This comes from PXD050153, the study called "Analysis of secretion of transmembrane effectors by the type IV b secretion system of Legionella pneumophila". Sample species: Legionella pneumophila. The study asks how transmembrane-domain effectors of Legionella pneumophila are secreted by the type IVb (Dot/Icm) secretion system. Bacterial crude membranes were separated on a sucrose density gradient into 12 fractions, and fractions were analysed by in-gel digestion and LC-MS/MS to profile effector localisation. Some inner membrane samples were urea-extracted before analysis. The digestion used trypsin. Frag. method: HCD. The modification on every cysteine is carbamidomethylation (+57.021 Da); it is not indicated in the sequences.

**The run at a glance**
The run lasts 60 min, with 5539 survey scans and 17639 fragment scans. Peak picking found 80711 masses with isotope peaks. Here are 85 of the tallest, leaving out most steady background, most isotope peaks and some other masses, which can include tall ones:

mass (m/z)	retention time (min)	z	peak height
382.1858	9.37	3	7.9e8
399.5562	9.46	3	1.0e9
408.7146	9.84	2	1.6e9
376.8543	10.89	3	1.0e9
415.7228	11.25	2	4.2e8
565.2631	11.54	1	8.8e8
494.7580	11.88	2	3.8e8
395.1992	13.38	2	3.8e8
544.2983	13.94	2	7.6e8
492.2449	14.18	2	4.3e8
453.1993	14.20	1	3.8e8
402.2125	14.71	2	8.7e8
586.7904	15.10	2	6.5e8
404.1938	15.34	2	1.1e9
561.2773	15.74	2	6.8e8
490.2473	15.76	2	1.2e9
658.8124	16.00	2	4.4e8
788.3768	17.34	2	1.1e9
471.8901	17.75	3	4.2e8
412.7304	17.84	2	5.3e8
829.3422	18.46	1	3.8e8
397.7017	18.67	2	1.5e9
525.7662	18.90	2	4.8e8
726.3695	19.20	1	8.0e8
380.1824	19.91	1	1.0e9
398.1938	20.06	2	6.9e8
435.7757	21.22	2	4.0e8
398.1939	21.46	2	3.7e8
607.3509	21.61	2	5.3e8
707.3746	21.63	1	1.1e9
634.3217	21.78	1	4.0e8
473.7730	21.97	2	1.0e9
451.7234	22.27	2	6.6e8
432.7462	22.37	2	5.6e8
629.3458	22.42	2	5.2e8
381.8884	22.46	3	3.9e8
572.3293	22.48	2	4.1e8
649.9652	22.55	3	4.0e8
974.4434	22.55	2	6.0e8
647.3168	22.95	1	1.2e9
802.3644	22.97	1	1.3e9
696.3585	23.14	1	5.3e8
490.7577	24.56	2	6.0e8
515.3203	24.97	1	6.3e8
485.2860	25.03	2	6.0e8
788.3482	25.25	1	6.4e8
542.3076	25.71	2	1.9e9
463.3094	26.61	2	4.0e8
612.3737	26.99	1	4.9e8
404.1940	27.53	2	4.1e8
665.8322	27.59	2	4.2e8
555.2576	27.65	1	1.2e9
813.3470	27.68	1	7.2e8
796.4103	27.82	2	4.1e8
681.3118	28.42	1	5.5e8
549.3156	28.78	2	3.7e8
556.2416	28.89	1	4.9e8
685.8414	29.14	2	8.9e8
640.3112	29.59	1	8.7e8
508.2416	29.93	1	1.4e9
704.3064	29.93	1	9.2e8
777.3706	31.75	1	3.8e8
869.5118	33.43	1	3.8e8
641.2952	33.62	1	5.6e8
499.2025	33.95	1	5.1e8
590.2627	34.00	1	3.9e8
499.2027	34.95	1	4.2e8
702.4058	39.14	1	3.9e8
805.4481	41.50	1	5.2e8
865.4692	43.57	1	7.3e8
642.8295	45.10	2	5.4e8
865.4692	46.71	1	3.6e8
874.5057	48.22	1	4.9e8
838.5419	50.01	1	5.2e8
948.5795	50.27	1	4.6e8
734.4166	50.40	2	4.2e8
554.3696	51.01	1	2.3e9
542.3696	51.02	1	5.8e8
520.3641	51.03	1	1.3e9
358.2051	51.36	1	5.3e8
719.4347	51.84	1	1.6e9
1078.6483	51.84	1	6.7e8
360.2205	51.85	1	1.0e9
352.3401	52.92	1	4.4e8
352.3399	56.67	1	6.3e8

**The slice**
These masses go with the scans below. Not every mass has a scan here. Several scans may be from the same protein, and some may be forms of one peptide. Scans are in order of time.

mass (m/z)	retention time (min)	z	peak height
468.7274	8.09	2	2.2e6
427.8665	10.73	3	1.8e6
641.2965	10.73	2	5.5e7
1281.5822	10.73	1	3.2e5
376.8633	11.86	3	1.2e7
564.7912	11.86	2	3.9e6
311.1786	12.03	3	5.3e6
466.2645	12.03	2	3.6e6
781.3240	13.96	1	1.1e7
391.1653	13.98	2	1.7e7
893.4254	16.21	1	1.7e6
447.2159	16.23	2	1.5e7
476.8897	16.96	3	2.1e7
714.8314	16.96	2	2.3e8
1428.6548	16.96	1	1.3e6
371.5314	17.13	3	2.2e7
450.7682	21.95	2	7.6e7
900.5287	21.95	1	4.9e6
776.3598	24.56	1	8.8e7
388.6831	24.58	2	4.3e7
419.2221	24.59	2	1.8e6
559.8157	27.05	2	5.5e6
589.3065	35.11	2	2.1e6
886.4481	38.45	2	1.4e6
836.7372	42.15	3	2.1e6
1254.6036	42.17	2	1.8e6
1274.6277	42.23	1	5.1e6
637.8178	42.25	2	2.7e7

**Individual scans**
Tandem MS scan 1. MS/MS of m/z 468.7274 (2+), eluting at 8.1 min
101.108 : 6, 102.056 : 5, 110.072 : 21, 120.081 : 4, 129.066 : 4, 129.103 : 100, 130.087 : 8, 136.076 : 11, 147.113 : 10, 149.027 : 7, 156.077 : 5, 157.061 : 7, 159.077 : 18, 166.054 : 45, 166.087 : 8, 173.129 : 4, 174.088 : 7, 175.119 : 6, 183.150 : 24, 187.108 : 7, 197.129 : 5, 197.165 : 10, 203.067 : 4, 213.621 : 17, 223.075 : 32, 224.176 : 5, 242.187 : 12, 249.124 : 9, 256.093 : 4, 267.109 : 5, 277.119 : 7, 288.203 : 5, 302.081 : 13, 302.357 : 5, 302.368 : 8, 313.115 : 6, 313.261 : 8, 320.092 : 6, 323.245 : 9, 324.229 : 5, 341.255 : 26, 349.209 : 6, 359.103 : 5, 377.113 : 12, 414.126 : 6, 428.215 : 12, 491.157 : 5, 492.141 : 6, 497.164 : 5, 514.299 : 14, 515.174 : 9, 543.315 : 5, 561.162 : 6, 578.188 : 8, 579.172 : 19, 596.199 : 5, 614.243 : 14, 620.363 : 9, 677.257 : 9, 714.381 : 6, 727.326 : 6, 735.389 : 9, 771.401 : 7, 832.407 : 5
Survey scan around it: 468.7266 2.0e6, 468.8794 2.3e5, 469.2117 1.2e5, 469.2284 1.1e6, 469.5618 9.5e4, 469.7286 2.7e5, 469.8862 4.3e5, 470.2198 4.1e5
Peptide matches:
1) KIVSDGNGM[Oxidation] 99%
Source protein: Lysozyme C (LYZ, P00698, Gallus gallus), a common contaminant
Peak labels: 101.108 a1, 102.056 y1-CH4SO, 159.077 y2-CH4SO, 166.054 y1, 223.075 y2, 224.176 b2-H2O, 242.187 b2, 313.261 a3, 320.092 y3-NH3, 323.245 b3-H2O, 324.229 b3-NH3, 341.255 b3, 377.113 y4-NH3, 491.157 y5-H2O, 492.141 y5-NH3, 543.315 b5, 578.188 y6-H2O, 579.172 y6-NH3, 596.199 y6, 677.257 y7-H2O, 714.381 b7, 771.401 b8

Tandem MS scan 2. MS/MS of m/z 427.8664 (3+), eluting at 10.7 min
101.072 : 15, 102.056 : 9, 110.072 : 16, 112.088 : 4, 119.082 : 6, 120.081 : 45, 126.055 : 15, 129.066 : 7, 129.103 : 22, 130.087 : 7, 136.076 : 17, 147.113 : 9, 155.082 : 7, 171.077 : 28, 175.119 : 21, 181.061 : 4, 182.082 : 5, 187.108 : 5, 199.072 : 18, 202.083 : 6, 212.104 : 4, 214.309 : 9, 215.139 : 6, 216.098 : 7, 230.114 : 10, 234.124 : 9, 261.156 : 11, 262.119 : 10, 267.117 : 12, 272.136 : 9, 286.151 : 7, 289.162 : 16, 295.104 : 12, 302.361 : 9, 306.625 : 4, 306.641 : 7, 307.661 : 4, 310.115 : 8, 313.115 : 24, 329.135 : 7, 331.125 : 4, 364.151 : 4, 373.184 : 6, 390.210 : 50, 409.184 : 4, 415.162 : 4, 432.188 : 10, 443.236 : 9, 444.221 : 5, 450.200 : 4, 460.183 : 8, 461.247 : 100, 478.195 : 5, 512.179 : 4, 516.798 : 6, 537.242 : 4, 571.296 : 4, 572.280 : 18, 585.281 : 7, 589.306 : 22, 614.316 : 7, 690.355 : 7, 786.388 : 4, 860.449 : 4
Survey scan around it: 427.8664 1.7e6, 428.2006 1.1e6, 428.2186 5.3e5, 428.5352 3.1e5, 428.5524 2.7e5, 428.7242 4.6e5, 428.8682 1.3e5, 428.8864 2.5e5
Peptide matches:
1) ESNFNTQATNR 99%
Source protein: Lysozyme C (LYZ, P00698, Gallus gallus), a common contaminant
Peak labels: 101.072 imm. Q, 102.056 a1, 112.088 imm. R-NH3, 120.081 imm. F, 175.119 y1, 199.072 b2-H2O, 202.083 SN internal, 212.104 TQ-H2O internal, 216.098 NT internal, 230.114 TQ internal, 234.124 NF-CO internal, 262.119 NF internal, 272.136 y2-NH3, 286.151 y5-H2O 2+, 289.162 y2, 313.115 b3-H2O, 331.125 b3, 373.184 y3-NH3, 390.210 y3, 443.236 y4-H2O, 444.221 y4-NH3, 450.200 a4, 460.183 b4-H2O, 461.247 y4, 478.195 b4, 571.296 y5-H2O, 572.280 y5-NH3, 589.306 y5, 690.355 y6, 786.388 y7-H2O

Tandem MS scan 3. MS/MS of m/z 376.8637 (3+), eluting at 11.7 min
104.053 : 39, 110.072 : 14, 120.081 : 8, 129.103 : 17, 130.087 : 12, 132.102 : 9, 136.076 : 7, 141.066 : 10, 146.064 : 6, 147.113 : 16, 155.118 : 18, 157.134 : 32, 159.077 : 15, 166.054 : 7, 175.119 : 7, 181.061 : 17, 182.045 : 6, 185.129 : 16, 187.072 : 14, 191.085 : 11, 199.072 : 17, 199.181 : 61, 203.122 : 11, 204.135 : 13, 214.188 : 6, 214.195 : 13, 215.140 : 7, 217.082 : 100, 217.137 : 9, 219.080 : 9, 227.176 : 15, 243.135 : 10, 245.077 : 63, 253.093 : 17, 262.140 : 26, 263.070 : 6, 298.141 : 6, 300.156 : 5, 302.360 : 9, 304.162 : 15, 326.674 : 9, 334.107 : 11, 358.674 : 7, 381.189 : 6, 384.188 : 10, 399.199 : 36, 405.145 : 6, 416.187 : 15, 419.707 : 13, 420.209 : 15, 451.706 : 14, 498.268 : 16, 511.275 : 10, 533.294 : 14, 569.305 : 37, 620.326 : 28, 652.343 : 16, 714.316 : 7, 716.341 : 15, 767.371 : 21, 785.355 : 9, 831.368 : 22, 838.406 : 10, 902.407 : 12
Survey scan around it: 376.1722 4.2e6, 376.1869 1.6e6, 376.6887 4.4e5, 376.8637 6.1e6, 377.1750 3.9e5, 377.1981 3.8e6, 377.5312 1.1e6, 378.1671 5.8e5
Peptide matches:
1) ILADM[Oxidation]AVHDK 99%
Source protein: Large ribosomal subunit protein bL20 (rplT, Q5ZS07)
Peak labels: 104.053 imm. M, 110.072 imm. H, 129.103 y1-H2O, 130.087 y1-NH3, 147.113 y1, 199.181 a2, 227.176 b2, 262.140 y2, 300.156 LAD internal, 326.674 y6-CH4SO 2+, 334.107 ADM[Oxidation] internal, 358.674 y6 2+, 381.189 y3-H2O, 384.188 y7-CH4SO 2+, 399.199 y3, 405.145 ADM[Oxidation]A internal, 416.187 y7 2+, 419.707 y8-CH4SO 2+, 451.706 y8 2+, 498.268 y4, 569.305 y5, 652.343 y6-CH4SO, 716.341 y6, 767.371 y7-CH4SO, 831.368 y7, 838.406 y8-CH4SO, 902.407 y8

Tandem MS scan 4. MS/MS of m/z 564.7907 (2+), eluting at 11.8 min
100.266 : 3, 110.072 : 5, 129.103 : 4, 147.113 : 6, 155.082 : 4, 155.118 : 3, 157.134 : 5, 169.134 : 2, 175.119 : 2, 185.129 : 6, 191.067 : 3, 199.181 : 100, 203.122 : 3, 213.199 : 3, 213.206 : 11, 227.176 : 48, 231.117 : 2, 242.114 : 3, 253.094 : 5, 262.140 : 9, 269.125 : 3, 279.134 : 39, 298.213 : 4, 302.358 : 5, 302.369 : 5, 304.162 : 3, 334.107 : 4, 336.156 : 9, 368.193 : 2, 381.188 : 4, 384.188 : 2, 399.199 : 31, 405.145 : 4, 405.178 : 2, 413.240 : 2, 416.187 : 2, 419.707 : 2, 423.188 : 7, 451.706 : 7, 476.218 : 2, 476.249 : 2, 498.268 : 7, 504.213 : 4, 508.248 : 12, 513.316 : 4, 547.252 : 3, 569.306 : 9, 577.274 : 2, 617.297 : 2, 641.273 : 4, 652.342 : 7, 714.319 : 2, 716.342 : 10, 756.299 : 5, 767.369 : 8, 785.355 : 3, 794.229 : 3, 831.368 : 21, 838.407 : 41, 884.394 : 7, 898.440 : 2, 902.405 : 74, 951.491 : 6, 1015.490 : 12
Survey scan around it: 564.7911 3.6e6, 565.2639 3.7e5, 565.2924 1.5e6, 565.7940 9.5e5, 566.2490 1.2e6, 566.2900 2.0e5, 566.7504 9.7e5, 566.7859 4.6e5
The same neutral mass as scan 3, in a different charge state and at about the same time. The peaks in common include that scan's y3, y4, y5, y6, y7, y7 2+, y8 and y8 2+.
Peptide matches:
1) ILADM[Oxidation]AVHDK 99%
Source protein: Large ribosomal subunit protein bL20 (rplT, Q5ZS07)
Peak labels: 110.072 imm. H, 129.103 y1-H2O, 147.113 y1, 157.134 LA-CO internal, 185.129 LA internal, 199.181 a2, 227.176 b2, 253.094 HD internal, 262.140 y2, 298.213 b3, 334.107 ADM[Oxidation] internal, 381.188 y3-H2O, 384.188 y7-CH4SO 2+, 399.199 y3, 405.145 ADM[Oxidation]A internal, 413.240 b4, 416.187 y7 2+, 419.707 y8-CH4SO 2+, 451.706 y8 2+, 476.249 y9-CH4SO 2+, 498.268 y4, 508.248 y9 2+, 569.306 y5, 652.342 y6-CH4SO, 716.342 y6, 767.369 y7-CH4SO, 831.368 y7, 838.407 y8-CH4SO, 884.394 y8-H2O, 902.405 y8, 951.491 y9-CH4SO, 1015.490 y9

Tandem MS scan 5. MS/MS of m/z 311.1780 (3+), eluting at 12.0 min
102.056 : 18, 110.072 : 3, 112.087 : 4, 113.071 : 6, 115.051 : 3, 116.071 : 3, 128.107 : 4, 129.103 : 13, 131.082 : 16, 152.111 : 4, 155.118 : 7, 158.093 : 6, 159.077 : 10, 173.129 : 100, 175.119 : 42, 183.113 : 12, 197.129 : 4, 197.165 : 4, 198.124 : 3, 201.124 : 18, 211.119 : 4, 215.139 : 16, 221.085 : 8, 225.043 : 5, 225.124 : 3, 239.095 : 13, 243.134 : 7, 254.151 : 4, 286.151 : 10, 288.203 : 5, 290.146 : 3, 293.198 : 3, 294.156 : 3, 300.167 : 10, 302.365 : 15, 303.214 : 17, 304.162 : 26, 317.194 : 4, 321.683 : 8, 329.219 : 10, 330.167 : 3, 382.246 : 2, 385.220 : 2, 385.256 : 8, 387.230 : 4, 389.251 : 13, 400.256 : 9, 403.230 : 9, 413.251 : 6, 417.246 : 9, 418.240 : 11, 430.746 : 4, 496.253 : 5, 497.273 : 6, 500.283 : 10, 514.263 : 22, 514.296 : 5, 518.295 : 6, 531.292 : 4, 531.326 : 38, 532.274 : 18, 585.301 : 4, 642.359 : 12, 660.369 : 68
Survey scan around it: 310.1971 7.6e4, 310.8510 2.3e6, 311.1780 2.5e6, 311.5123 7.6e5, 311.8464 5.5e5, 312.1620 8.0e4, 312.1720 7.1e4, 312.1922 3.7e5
Peptide matches:
1) ASIELDRK 85%
2) KASIELDR 10%
More than one sequence is compatible with the scan.
Source protein: Large ribosomal subunit protein bL20 (rplT, Q5ZS07)
Peak labels under the best match: 102.056 imm. E, 112.087 imm. R-NH3, 129.103 y1-H2O, 131.082 a2, 152.111 y2 2+, 159.077 b2, 254.151 b3-H2O, 303.214 y2, 321.683 y5-H2O 2+, 330.167 SIE internal, 385.220 LDR internal, 387.230 y6 2+, 418.240 y3, 430.746 y7 2+, 514.263 ELDR internal, 531.326 y4, 642.359 y5-H2O, 660.369 y5

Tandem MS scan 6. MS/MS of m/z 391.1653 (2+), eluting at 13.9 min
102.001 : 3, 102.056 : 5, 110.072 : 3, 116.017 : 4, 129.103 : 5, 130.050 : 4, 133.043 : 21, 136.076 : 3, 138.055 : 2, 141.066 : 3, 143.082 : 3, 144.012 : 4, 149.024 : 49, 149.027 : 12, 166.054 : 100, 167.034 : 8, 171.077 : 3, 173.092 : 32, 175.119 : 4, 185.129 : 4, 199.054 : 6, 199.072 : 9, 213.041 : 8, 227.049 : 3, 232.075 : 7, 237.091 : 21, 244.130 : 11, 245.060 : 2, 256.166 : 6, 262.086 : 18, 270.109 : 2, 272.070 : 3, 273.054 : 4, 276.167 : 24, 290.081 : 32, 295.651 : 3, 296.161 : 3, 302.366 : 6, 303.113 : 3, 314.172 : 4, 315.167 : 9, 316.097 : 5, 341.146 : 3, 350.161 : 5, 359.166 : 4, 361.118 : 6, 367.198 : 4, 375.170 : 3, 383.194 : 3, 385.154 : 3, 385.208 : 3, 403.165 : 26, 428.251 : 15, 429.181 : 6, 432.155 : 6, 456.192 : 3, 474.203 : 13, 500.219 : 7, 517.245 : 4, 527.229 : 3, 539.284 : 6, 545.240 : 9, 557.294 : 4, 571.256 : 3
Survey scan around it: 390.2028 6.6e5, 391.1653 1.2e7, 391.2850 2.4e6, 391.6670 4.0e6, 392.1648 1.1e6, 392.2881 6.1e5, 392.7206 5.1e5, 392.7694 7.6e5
Peptide matches:
1) CELAAAM[Oxidation] 99%
Source protein: Lysozyme C (LYZ, P00698, Gallus gallus), a common contaminant
Peak labels: 102.056 imm. E, 133.043 a1, 143.082 AA internal, 166.054 y1, 173.092 y2-CH4SO, 185.129 LA internal, 237.091 y2, 244.130 y3-CH4SO, 256.166 LAA internal, 262.086 a2, 272.070 b2-H2O, 290.081 b2, 296.161 ELA-H2O internal, 314.172 ELA internal, 315.167 y4-CH4SO, 359.166 p-CH4SO 2+, 375.170 a3, 385.154 b3-H2O, 385.208 ELAA internal, 403.165 b3, 428.251 y5-CH4SO, 456.192 b4-H2O, 474.203 b4, 517.245 a5, 527.229 b5-H2O, 545.240 b5, 557.294 y6-CH4SO

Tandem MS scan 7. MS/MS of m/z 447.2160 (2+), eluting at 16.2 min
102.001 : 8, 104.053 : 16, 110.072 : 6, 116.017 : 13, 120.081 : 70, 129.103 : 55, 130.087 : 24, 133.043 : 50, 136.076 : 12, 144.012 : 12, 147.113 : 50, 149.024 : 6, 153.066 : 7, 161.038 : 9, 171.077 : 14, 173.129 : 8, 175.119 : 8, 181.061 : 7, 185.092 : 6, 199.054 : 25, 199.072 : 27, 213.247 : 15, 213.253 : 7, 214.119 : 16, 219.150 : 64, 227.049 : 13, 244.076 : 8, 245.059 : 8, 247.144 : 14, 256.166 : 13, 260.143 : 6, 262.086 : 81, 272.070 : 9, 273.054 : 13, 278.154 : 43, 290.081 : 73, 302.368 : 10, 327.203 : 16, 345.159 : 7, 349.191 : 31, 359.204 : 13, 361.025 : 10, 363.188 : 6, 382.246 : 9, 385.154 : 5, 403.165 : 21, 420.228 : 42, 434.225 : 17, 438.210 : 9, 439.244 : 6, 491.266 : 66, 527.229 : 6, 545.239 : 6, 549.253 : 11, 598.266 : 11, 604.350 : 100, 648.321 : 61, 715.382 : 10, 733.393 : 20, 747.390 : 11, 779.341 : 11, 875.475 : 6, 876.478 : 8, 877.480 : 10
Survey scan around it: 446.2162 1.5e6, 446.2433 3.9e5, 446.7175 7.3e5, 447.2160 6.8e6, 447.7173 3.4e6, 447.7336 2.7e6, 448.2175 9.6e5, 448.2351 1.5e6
Against scan 6, the neutral mass is about 112.10 Da heavier. Shared peaks include that scan's b2, b3 and b5. Moved by the same mass: that scan's y1 to 278.154 (y2 here), y2 to 349.191 (y3 here).
Peptide matches:
1) CELAAAMK 99%
Source protein: Lysozyme C (LYZ, P00698, Gallus gallus), a common contaminant
Peak labels: 104.053 imm. M, 129.103 y1-H2O, 130.087 y1-NH3, 133.043 a1, 147.113 y1, 214.119 AAA internal, 256.166 LAA internal, 260.143 y2-H2O, 262.086 a2, 272.070 b2-H2O, 278.154 y2, 290.081 b2, 327.203 LAAA internal, 345.159 AAAM internal, 349.191 y3, 385.154 b3-H2O, 403.165 b3, 420.228 y4, 438.210 p-H2O 2+, 491.266 y5, 527.229 b5-H2O, 545.239 b5, 598.266 b6-H2O, 604.350 y6, 715.382 y7-H2O, 733.393 y7

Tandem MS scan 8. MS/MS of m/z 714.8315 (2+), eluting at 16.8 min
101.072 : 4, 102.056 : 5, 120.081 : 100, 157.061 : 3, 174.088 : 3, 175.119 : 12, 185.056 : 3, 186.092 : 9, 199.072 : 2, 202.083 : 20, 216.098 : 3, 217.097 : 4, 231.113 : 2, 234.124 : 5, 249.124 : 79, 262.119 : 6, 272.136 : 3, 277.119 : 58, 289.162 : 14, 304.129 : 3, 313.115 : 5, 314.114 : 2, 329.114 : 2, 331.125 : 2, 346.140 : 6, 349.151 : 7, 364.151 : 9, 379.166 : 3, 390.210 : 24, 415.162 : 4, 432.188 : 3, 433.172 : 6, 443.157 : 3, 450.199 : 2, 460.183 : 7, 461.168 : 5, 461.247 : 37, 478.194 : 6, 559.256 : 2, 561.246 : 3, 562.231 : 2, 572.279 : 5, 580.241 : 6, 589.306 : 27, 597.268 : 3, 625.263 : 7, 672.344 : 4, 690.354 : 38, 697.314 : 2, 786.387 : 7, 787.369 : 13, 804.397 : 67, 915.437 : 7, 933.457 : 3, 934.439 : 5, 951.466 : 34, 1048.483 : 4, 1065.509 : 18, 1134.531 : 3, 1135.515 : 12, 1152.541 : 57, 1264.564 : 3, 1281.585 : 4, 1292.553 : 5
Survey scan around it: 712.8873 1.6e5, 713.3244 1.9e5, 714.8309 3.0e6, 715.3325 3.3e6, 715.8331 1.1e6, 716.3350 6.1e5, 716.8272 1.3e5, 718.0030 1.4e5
Relative to scan 2, the neutral mass is about 147.07 Da heavier. The peaks in common include scan 2's y1, y2, y3, y4, y5 and y6. Moved by the same mass: scan 2's b3 to 478.194 (b4 here), b4 to 625.263 (b5 here).
Peptide matches:
1) FESNFNTQATNR 99%
Source protein: Lysozyme C (LYZ, P00698, Gallus gallus), a common contaminant
Peak labels: 101.072 imm. Q, 102.056 imm. E, 120.081 imm. F, 174.088 SN-CO internal, 175.119 y1, 202.083 SN internal, 216.098 NT internal, 234.124 NF-CO internal, 249.124 a2, 262.119 NF internal, 272.136 y2-NH3, 277.119 b2, 289.162 y2, 313.115 ESN-H2O internal, 331.125 ESN internal, 346.140 b3-H2O, 349.151 SNF internal, 364.151 b3, 390.210 y3, 450.199 a4, 460.183 b4-H2O, 461.168 b4-NH3, 461.247 y4, 478.194 b4, 572.279 y5-NH3, 589.306 y5, 597.268 a5, 625.263 b5, 672.344 y6-H2O, 690.354 y6, 786.387 y7-H2O, 787.369 y7-NH3, 804.397 y7, 933.457 y8-H2O, 934.439 y8-NH3, 951.466 y8, 1048.483 y9-NH3, 1065.509 y9, 1134.531 y10-H2O, 1135.515 y10-NH3, 1152.541 y10, 1264.564 y11-NH3, 1281.585 y11

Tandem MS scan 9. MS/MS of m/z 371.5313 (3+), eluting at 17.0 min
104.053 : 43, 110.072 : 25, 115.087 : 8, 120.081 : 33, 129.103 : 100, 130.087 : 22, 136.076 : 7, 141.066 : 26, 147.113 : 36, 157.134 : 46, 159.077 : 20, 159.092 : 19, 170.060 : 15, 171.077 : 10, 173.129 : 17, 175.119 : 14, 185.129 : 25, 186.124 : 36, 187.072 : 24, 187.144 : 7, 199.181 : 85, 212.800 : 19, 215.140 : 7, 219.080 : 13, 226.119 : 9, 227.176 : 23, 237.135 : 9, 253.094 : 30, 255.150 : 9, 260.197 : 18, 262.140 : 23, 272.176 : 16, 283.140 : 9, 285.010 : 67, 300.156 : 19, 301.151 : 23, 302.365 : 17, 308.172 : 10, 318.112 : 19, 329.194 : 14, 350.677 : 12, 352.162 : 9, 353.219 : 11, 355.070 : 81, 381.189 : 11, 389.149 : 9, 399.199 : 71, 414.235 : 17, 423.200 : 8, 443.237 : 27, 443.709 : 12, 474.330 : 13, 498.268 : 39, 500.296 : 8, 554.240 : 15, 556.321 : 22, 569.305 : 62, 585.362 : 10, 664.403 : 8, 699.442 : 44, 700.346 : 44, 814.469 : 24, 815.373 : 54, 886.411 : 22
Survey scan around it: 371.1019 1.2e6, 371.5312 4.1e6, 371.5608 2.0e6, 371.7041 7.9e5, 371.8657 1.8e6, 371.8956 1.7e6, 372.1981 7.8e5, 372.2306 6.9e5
Against scan 4, this peptide measures about 15.99 Da lighter. Shared peaks include scan 4's b2, y1, y2, y3, y4 and y5. Shifted by that mass, divided by the ion's charge: that scan's y6 to 700.346, y7 to 815.373, y8 to 886.411, y8 2+ to 443.709.
Peptide matches:
1) ILADMAVHDK 99%
Source protein: Large ribosomal subunit protein bL20 (rplT, Q5ZS07)
Peak labels: 104.053 imm. M, 110.072 imm. H, 129.103 y1-H2O, 130.087 y1-NH3, 147.113 y1, 199.181 a2, 227.176 b2, 262.140 y2, 300.156 LAD internal, 308.172 AVH internal, 318.112 ADM internal, 350.677 y6 2+, 352.162 VHD internal, 381.189 y3-H2O, 389.149 ADMA internal, 399.199 y3, 423.200 AVHD internal, 443.709 y8 2+, 498.268 y4, 569.305 y5, 700.346 y6, 815.373 y7, 886.411 y8

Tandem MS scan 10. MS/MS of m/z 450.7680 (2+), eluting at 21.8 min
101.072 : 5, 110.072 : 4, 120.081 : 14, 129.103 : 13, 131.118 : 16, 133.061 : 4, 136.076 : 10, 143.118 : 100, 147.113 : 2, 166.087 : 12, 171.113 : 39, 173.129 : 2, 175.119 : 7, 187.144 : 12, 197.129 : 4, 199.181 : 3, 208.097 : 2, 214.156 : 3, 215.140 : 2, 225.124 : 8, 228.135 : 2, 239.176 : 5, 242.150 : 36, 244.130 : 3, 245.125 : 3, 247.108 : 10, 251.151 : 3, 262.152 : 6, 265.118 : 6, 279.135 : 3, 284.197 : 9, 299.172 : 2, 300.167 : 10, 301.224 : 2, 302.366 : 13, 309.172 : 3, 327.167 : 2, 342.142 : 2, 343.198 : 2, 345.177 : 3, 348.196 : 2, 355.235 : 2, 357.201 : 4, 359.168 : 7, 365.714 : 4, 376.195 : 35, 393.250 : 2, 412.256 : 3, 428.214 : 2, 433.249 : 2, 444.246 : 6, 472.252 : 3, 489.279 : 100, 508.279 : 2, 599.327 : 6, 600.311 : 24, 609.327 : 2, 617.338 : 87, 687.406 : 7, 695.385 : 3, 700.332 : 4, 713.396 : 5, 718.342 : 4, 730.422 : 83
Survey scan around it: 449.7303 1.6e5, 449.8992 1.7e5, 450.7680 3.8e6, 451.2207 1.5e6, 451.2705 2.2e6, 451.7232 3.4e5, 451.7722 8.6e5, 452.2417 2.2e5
Peptide matches:
1) GILQINSR 99%
Source protein: Lysozyme C (LYZ, P00698, Gallus gallus), a common contaminant
Peak labels: 101.072 imm. Q, 143.118 a2, 171.113 b2, 175.119 y1, 214.156 LQ-CO internal, 228.135 IN internal, 242.150 LQ internal, 245.125 y2-NH3, 262.152 y2, 284.197 b3, 300.167 y5-H2O 2+, 309.172 y5 2+, 355.235 ILQ internal, 357.201 y6-NH3 2+, 359.168 y3-NH3, 365.714 y6 2+, 376.195 y3, 412.256 b4, 472.252 y4-NH3, 489.279 y4, 599.327 y5-H2O, 600.311 y5-NH3, 617.338 y5, 713.396 y6-NH3, 730.422 y6

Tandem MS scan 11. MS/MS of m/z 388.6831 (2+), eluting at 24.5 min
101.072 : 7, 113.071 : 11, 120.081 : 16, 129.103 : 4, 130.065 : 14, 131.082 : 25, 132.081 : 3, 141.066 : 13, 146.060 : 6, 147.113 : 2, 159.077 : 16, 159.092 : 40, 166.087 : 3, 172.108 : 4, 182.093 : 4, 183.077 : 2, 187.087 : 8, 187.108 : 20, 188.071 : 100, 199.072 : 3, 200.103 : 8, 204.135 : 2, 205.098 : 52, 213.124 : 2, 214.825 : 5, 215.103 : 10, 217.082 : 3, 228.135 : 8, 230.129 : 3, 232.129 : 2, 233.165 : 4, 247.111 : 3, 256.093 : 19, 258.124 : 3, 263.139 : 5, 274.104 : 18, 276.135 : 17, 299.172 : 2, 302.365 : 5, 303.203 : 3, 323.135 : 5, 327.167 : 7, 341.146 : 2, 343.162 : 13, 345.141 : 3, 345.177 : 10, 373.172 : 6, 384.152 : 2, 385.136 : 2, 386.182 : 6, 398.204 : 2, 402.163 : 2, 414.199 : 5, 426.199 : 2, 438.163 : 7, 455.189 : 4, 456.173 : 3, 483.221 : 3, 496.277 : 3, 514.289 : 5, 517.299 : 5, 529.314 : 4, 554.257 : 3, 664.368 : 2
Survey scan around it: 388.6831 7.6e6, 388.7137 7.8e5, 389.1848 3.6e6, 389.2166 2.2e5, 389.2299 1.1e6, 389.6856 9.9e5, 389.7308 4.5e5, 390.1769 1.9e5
Peptide matches:
1) GTDVQAW 98%
Source protein: Lysozyme C (LYZ, P00698, Gallus gallus), a common contaminant
Peak labels: 101.072 imm. Q, 131.082 a2, 141.066 b2-H2O, 159.077 b2, 159.092 imm. W, 187.087 y1-H2O, 205.098 y1, 256.093 b3-H2O, 258.124 y2-H2O, 274.104 b3, 276.135 y2, 299.172 VQA internal, 343.162 DVQ internal, 345.177 a4, 373.172 b4, 386.182 y3-H2O, 414.199 DVQA internal, 483.221 b5-H2O, 554.257 b6-H2O

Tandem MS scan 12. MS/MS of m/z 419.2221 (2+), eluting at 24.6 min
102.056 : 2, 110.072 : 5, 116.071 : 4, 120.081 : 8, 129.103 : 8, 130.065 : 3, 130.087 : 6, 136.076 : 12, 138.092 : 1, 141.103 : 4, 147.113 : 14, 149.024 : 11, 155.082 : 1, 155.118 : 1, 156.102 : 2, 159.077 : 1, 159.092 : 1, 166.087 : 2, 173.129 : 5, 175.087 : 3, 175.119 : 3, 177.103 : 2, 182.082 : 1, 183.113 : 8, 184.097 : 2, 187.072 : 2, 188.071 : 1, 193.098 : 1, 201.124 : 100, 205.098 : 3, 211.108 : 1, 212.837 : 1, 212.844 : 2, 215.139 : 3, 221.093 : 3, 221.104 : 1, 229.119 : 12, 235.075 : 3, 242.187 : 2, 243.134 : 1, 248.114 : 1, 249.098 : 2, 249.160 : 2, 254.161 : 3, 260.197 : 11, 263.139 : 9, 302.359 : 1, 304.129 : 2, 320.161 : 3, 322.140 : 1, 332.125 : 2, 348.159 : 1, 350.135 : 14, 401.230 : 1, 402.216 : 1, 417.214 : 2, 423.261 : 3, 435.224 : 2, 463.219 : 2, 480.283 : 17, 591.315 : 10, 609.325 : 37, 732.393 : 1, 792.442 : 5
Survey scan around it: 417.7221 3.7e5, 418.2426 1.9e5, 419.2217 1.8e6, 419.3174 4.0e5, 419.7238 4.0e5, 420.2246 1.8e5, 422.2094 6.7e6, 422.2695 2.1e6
Peptide matches:
1) DLEGYIK 99%
Source protein: TIGR02099 family protein (JBJ86_14820, A0AAP8XW49)
Peak labels: 102.056 imm. E, 129.103 y1-H2O, 130.087 y1-NH3, 136.076 imm. Y, 147.113 y1, 159.077 EG-CO internal, 187.072 EG internal, 193.098 GY-CO internal, 201.124 a2, 211.108 b2-H2O, 215.139 LE-CO internal, 221.093 GY internal, 229.119 b2, 242.187 y2-H2O, 243.134 LE internal, 260.197 y2, 332.125 EGY-H2O internal, 350.135 EGY internal, 423.261 y3, 463.219 LEGY internal, 480.283 y4, 591.315 y5-H2O, 609.325 y5

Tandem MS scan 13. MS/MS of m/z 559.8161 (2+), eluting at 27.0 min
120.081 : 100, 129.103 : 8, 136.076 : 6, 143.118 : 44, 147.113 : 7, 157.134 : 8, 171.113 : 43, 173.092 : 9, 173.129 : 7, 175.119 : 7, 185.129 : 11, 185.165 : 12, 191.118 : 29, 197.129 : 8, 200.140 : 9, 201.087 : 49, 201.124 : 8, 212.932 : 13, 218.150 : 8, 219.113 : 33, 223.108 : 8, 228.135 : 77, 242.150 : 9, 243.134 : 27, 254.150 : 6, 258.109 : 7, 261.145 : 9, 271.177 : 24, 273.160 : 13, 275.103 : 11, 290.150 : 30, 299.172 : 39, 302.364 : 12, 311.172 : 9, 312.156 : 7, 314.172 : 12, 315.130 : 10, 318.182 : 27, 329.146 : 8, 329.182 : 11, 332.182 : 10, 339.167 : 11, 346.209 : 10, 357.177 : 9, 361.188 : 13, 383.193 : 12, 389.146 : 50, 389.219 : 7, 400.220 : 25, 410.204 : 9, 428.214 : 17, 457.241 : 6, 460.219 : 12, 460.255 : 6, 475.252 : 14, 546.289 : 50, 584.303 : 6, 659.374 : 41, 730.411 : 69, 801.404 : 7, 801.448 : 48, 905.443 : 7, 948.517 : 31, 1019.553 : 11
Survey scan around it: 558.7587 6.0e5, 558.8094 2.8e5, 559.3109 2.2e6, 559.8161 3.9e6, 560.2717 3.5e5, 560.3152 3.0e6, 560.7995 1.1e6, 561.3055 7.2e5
Peptide matches:
1) VAFAAIAEQAK 99%
Source protein: Large ribosomal subunit protein bL20 (rplT, Q5ZS07)
Peak labels: 120.081 imm. F, 129.103 y1-H2O, 143.118 a2, 147.113 y1, 157.134 AI-CO internal, 171.113 b2, 173.092 AE-CO internal, 185.129 AI internal, 191.118 AF-CO internal, 200.140 y2-H2O, 201.087 AE internal, 201.124 y2-NH3, 218.150 y2, 219.113 AF internal, 258.109 EQ internal, 290.150 AFA internal, 314.172 IAE internal, 318.182 b3, 329.146 AEQ internal, 329.182 y3-NH3, 346.209 y3, 361.188 AFAA internal, 389.219 b4, 457.241 y4-H2O, 460.255 b5, 475.252 y4, 546.289 y5, 659.374 y6, 730.411 y7, 801.448 y8, 948.517 y9, 1019.553 y10

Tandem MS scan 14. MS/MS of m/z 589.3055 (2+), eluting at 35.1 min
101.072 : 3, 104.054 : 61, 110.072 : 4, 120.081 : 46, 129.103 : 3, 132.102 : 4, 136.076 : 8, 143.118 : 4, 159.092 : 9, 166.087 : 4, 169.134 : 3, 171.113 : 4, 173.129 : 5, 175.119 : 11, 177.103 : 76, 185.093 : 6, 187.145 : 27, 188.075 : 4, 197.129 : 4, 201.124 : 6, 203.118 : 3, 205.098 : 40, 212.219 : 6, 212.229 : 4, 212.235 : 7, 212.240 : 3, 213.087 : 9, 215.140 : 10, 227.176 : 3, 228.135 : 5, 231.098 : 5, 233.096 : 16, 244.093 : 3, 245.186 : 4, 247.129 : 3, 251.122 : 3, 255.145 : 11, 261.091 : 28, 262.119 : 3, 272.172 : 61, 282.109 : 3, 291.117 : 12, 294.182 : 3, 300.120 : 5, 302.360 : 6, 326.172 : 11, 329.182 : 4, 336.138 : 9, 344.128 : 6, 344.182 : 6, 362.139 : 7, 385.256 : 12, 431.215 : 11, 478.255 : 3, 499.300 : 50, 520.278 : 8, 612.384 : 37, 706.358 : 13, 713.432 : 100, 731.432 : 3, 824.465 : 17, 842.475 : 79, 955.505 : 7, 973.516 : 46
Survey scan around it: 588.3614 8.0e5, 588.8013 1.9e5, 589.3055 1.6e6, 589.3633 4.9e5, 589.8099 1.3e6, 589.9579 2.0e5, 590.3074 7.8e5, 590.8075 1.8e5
Peptide matches:
1) GFMETINIPR 99%
Source protein: Probable potassium transport system protein Kup 1 (kup1, Q5ZW98)
Peak labels: 104.054 imm. M, 120.081 imm. F, 175.119 y1, 177.103 a2, 187.145 TI-CO internal, 197.129 TI-H2O internal, 205.098 b2, 213.087 ET-H2O internal, 215.140 TI internal, 228.135 IN internal, 231.098 ET internal, 233.096 ME-CO internal, 255.145 y2-NH3, 261.091 ME internal, 272.172 y2, 326.172 ETI-H2O internal, 329.182 TIN internal, 336.138 b3, 344.128 MET-H2O internal, 344.182 ETI internal, 362.139 MET internal, 385.256 y3, 478.255 y8-H2O 2+, 499.300 y4, 612.384 y5, 713.432 y6, 824.465 y7-H2O, 842.475 y7, 955.505 y8-H2O, 973.516 y8

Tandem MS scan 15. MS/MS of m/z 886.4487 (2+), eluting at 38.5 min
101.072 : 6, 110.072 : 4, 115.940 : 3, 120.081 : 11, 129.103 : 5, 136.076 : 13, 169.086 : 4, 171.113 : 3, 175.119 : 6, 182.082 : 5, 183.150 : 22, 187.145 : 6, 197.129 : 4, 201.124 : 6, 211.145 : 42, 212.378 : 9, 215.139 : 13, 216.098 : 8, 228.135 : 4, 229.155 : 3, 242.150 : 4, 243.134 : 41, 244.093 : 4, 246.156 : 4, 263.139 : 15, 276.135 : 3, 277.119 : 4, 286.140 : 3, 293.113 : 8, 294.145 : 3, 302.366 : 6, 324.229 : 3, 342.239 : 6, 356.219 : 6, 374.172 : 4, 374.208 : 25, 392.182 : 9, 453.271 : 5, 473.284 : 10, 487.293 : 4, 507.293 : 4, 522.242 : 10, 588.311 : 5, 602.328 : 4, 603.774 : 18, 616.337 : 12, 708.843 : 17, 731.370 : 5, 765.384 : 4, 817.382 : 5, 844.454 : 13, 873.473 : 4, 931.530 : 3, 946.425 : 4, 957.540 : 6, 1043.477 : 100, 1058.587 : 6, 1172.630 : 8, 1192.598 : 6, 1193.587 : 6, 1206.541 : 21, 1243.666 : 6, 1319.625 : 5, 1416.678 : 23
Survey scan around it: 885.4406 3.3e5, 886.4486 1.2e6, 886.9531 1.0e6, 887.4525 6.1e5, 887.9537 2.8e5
Peptide matches:
1) LEIPLYPENDDNLAR 99%
Source protein: TIGR02099 family protein (JBJ86_14820, A0AAP8XW49)
Peak labels: 136.076 imm. Y, 175.119 y1, 183.150 IP-CO internal, 211.145 IP internal, 215.139 a2, 216.098 EN-CO internal, 228.135 NL internal, 243.134 b2, 244.093 EN internal, 246.156 y2, 324.229 IPL internal, 356.219 b3, 374.208 PLY internal, 453.271 b4, 473.284 y4, 487.293 IPLY internal, 522.242 y9 2+, 588.311 y5, 603.774 y10 2+, 708.843 y12 2+, 765.384 y13 2+, 817.382 y7, 946.425 y8, 1043.477 y9, 1206.541 y10, 1319.625 y11, 1416.678 y12

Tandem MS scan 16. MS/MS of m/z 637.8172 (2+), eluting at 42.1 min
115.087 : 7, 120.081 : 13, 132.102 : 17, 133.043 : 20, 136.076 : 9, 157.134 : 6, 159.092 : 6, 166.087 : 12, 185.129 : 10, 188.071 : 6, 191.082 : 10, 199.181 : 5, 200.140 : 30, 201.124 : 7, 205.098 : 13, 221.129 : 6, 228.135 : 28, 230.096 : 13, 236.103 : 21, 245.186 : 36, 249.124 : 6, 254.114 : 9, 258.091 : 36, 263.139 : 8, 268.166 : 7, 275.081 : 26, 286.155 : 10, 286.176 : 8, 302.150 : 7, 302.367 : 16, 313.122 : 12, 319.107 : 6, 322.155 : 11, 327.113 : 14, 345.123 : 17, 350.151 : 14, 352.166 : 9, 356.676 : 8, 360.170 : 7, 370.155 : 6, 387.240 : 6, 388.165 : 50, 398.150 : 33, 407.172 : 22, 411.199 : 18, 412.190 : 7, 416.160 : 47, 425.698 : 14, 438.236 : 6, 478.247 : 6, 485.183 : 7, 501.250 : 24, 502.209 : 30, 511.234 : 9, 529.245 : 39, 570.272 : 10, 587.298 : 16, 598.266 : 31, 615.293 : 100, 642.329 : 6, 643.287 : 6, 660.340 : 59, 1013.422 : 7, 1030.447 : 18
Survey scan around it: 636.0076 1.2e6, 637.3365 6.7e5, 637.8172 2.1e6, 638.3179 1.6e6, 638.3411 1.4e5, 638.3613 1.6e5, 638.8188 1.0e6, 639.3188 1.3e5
Peptide matches:
1) NLCNIPCSALL 99%
Source protein: Lysozyme C (LYZ, P00698, Gallus gallus), a common contaminant
Peak labels: 132.102 y1, 133.043 imm. C(cam), 200.140 a2, 228.135 b2, 245.186 y2, 319.107 CSA internal, 327.113 PCS-H2O internal, 345.123 PCS internal, 360.170 a3, 370.155 b3-H2O, 388.165 b3, 416.160 PCSA internal, 485.183 b4-NH3, 501.250 LCNI internal, 502.209 b4, 529.245 PCSAL internal, 587.298 a5, 598.266 b5-NH3, 615.293 b5, 642.329 y6-H2O, 660.340 y6, 1013.422 b9-NH3, 1030.447 b9

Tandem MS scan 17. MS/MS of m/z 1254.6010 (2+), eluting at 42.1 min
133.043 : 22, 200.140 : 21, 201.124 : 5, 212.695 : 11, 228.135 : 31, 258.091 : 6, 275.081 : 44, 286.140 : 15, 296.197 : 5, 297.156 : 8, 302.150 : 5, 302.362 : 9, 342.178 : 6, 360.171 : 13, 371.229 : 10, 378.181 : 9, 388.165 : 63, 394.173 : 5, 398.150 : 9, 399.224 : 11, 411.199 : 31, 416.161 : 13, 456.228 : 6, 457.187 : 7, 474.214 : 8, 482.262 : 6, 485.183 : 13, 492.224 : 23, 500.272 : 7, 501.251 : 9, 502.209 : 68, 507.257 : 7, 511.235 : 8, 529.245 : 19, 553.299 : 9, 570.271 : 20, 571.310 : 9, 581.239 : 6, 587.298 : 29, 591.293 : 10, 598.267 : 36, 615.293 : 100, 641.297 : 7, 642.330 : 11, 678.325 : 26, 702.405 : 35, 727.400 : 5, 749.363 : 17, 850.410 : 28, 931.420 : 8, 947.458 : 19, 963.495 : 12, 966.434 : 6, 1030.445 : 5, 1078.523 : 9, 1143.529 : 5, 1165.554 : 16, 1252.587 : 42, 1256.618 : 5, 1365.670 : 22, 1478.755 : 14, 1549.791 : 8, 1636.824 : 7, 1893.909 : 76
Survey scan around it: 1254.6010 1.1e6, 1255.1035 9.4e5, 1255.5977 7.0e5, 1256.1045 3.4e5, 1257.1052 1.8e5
Compared with scan 16, the neutral mass is about 1233.57 Da heavier. Recurring here: scan 16's b2, b3, b4, b5 and b9. Moved by the same mass: that scan's y1 to 1365.670 (y13 here), y2 to 1478.755 (y14 here), y6 to 1893.909 (y18 here).
Peptide matches:
1) NLCNIPCSALLSSDITASVNCAK 99%
Source protein: Lysozyme C (LYZ, P00698, Gallus gallus), a common contaminant
Peak labels: 133.043 imm. C(cam), 200.140 a2, 201.124 y2-NH3, 228.135 b2, 258.091 PC internal, 275.081 CN internal, 360.171 a3, 378.181 y3, 388.165 b3, 416.161 PCSA internal, 474.214 y4-H2O, 485.183 b4-NH3, 492.224 y4, 501.251 LCNI internal, 502.209 b4, 529.245 PCSAL internal, 587.298 a5, 591.293 y5, 598.267 b5-NH3, 615.293 b5, 642.330 PCSALL internal, 678.325 y6, 749.363 y7, 850.410 y8, 947.458 y18 2+, 963.495 y9, 1030.445 b9, 1078.523 y10, 1143.529 b10, 1165.554 y11, 1252.587 y12, 1256.618 b11, 1365.670 y13, 1478.755 y14, 1549.791 y15, 1636.824 y16, 1893.909 y18

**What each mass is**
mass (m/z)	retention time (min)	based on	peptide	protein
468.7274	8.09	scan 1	KIVSDGNGM[Oxidation]	LYZ of Gallus gallus, a contaminant
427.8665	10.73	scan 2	ESNFNTQATNR	LYZ of Gallus gallus, a contaminant
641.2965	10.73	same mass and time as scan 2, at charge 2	ESNFNTQATNR	LYZ of Gallus gallus, a contaminant
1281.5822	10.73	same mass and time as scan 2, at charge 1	ESNFNTQATNR	LYZ of Gallus gallus, a contaminant
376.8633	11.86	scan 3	ILADM[Oxidation]AVHDK	rplT
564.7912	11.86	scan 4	ILADM[Oxidation]AVHDK	rplT
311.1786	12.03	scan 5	ASIELDRK	rplT
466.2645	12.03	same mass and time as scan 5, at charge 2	ASIELDRK	rplT
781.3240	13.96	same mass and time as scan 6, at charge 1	CELAAAM[Oxidation]	LYZ of Gallus gallus, a contaminant
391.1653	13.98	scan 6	CELAAAM[Oxidation]	LYZ of Gallus gallus, a contaminant
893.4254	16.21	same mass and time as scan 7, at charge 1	CELAAAMK	LYZ of Gallus gallus, a contaminant
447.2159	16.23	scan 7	CELAAAMK	LYZ of Gallus gallus, a contaminant
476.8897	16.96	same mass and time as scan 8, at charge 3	FESNFNTQATNR	LYZ of Gallus gallus, a contaminant
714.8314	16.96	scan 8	FESNFNTQATNR	LYZ of Gallus gallus, a contaminant
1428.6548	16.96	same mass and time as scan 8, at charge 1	FESNFNTQATNR	LYZ of Gallus gallus, a contaminant
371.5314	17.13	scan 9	ILADMAVHDK	rplT
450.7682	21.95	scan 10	GILQINSR	LYZ of Gallus gallus, a contaminant
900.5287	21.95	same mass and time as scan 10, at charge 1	GILQINSR	LYZ of Gallus gallus, a contaminant
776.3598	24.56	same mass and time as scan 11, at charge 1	GTDVQAW	LYZ of Gallus gallus, a contaminant
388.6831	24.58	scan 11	GTDVQAW	LYZ of Gallus gallus, a contaminant
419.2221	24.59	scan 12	DLEGYIK	TIGR02099 family protein (A0AAP8XW49)
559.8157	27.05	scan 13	VAFAAIAEQAK	rplT
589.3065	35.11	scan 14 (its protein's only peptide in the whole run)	GFMETINIPR	kup1 (rests on one peptide)
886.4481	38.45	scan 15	LEIPLYPENDDNLAR	TIGR02099 family protein (A0AAP8XW49)
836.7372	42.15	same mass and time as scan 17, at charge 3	NLCNIPCSALLSSDITASVNCAK	LYZ of Gallus gallus, a contaminant
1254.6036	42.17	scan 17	NLCNIPCSALLSSDITASVNCAK	LYZ of Gallus gallus, a contaminant
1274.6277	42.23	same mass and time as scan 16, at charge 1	NLCNIPCSALL	LYZ of Gallus gallus, a contaminant
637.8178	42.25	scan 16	NLCNIPCSALL	LYZ of Gallus gallus, a contaminant

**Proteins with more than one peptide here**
- Scans 1, 2, 6, 7, 8, 10, 11, 16 and 17: 9 peptides of Lysozyme C (LYZ, P00698, Gallus gallus), a common contaminant. These scans cover residues 24-31, 52-63, 72-79, 92-123 and 135-141 of its 147 residues.
- Scans 3, 4, 5, 9 and 13: 3 peptides of Large ribosomal subunit protein bL20 (rplT, Q5ZS07). These scans cover residues 86-114 of its 119 residues.
- Scans 12 and 15: 2 peptides of TIGR02099 family protein (JBJ86_14820, A0AAP8XW49). These scans cover residues 584-590 and 671-685 of its 1273 residues.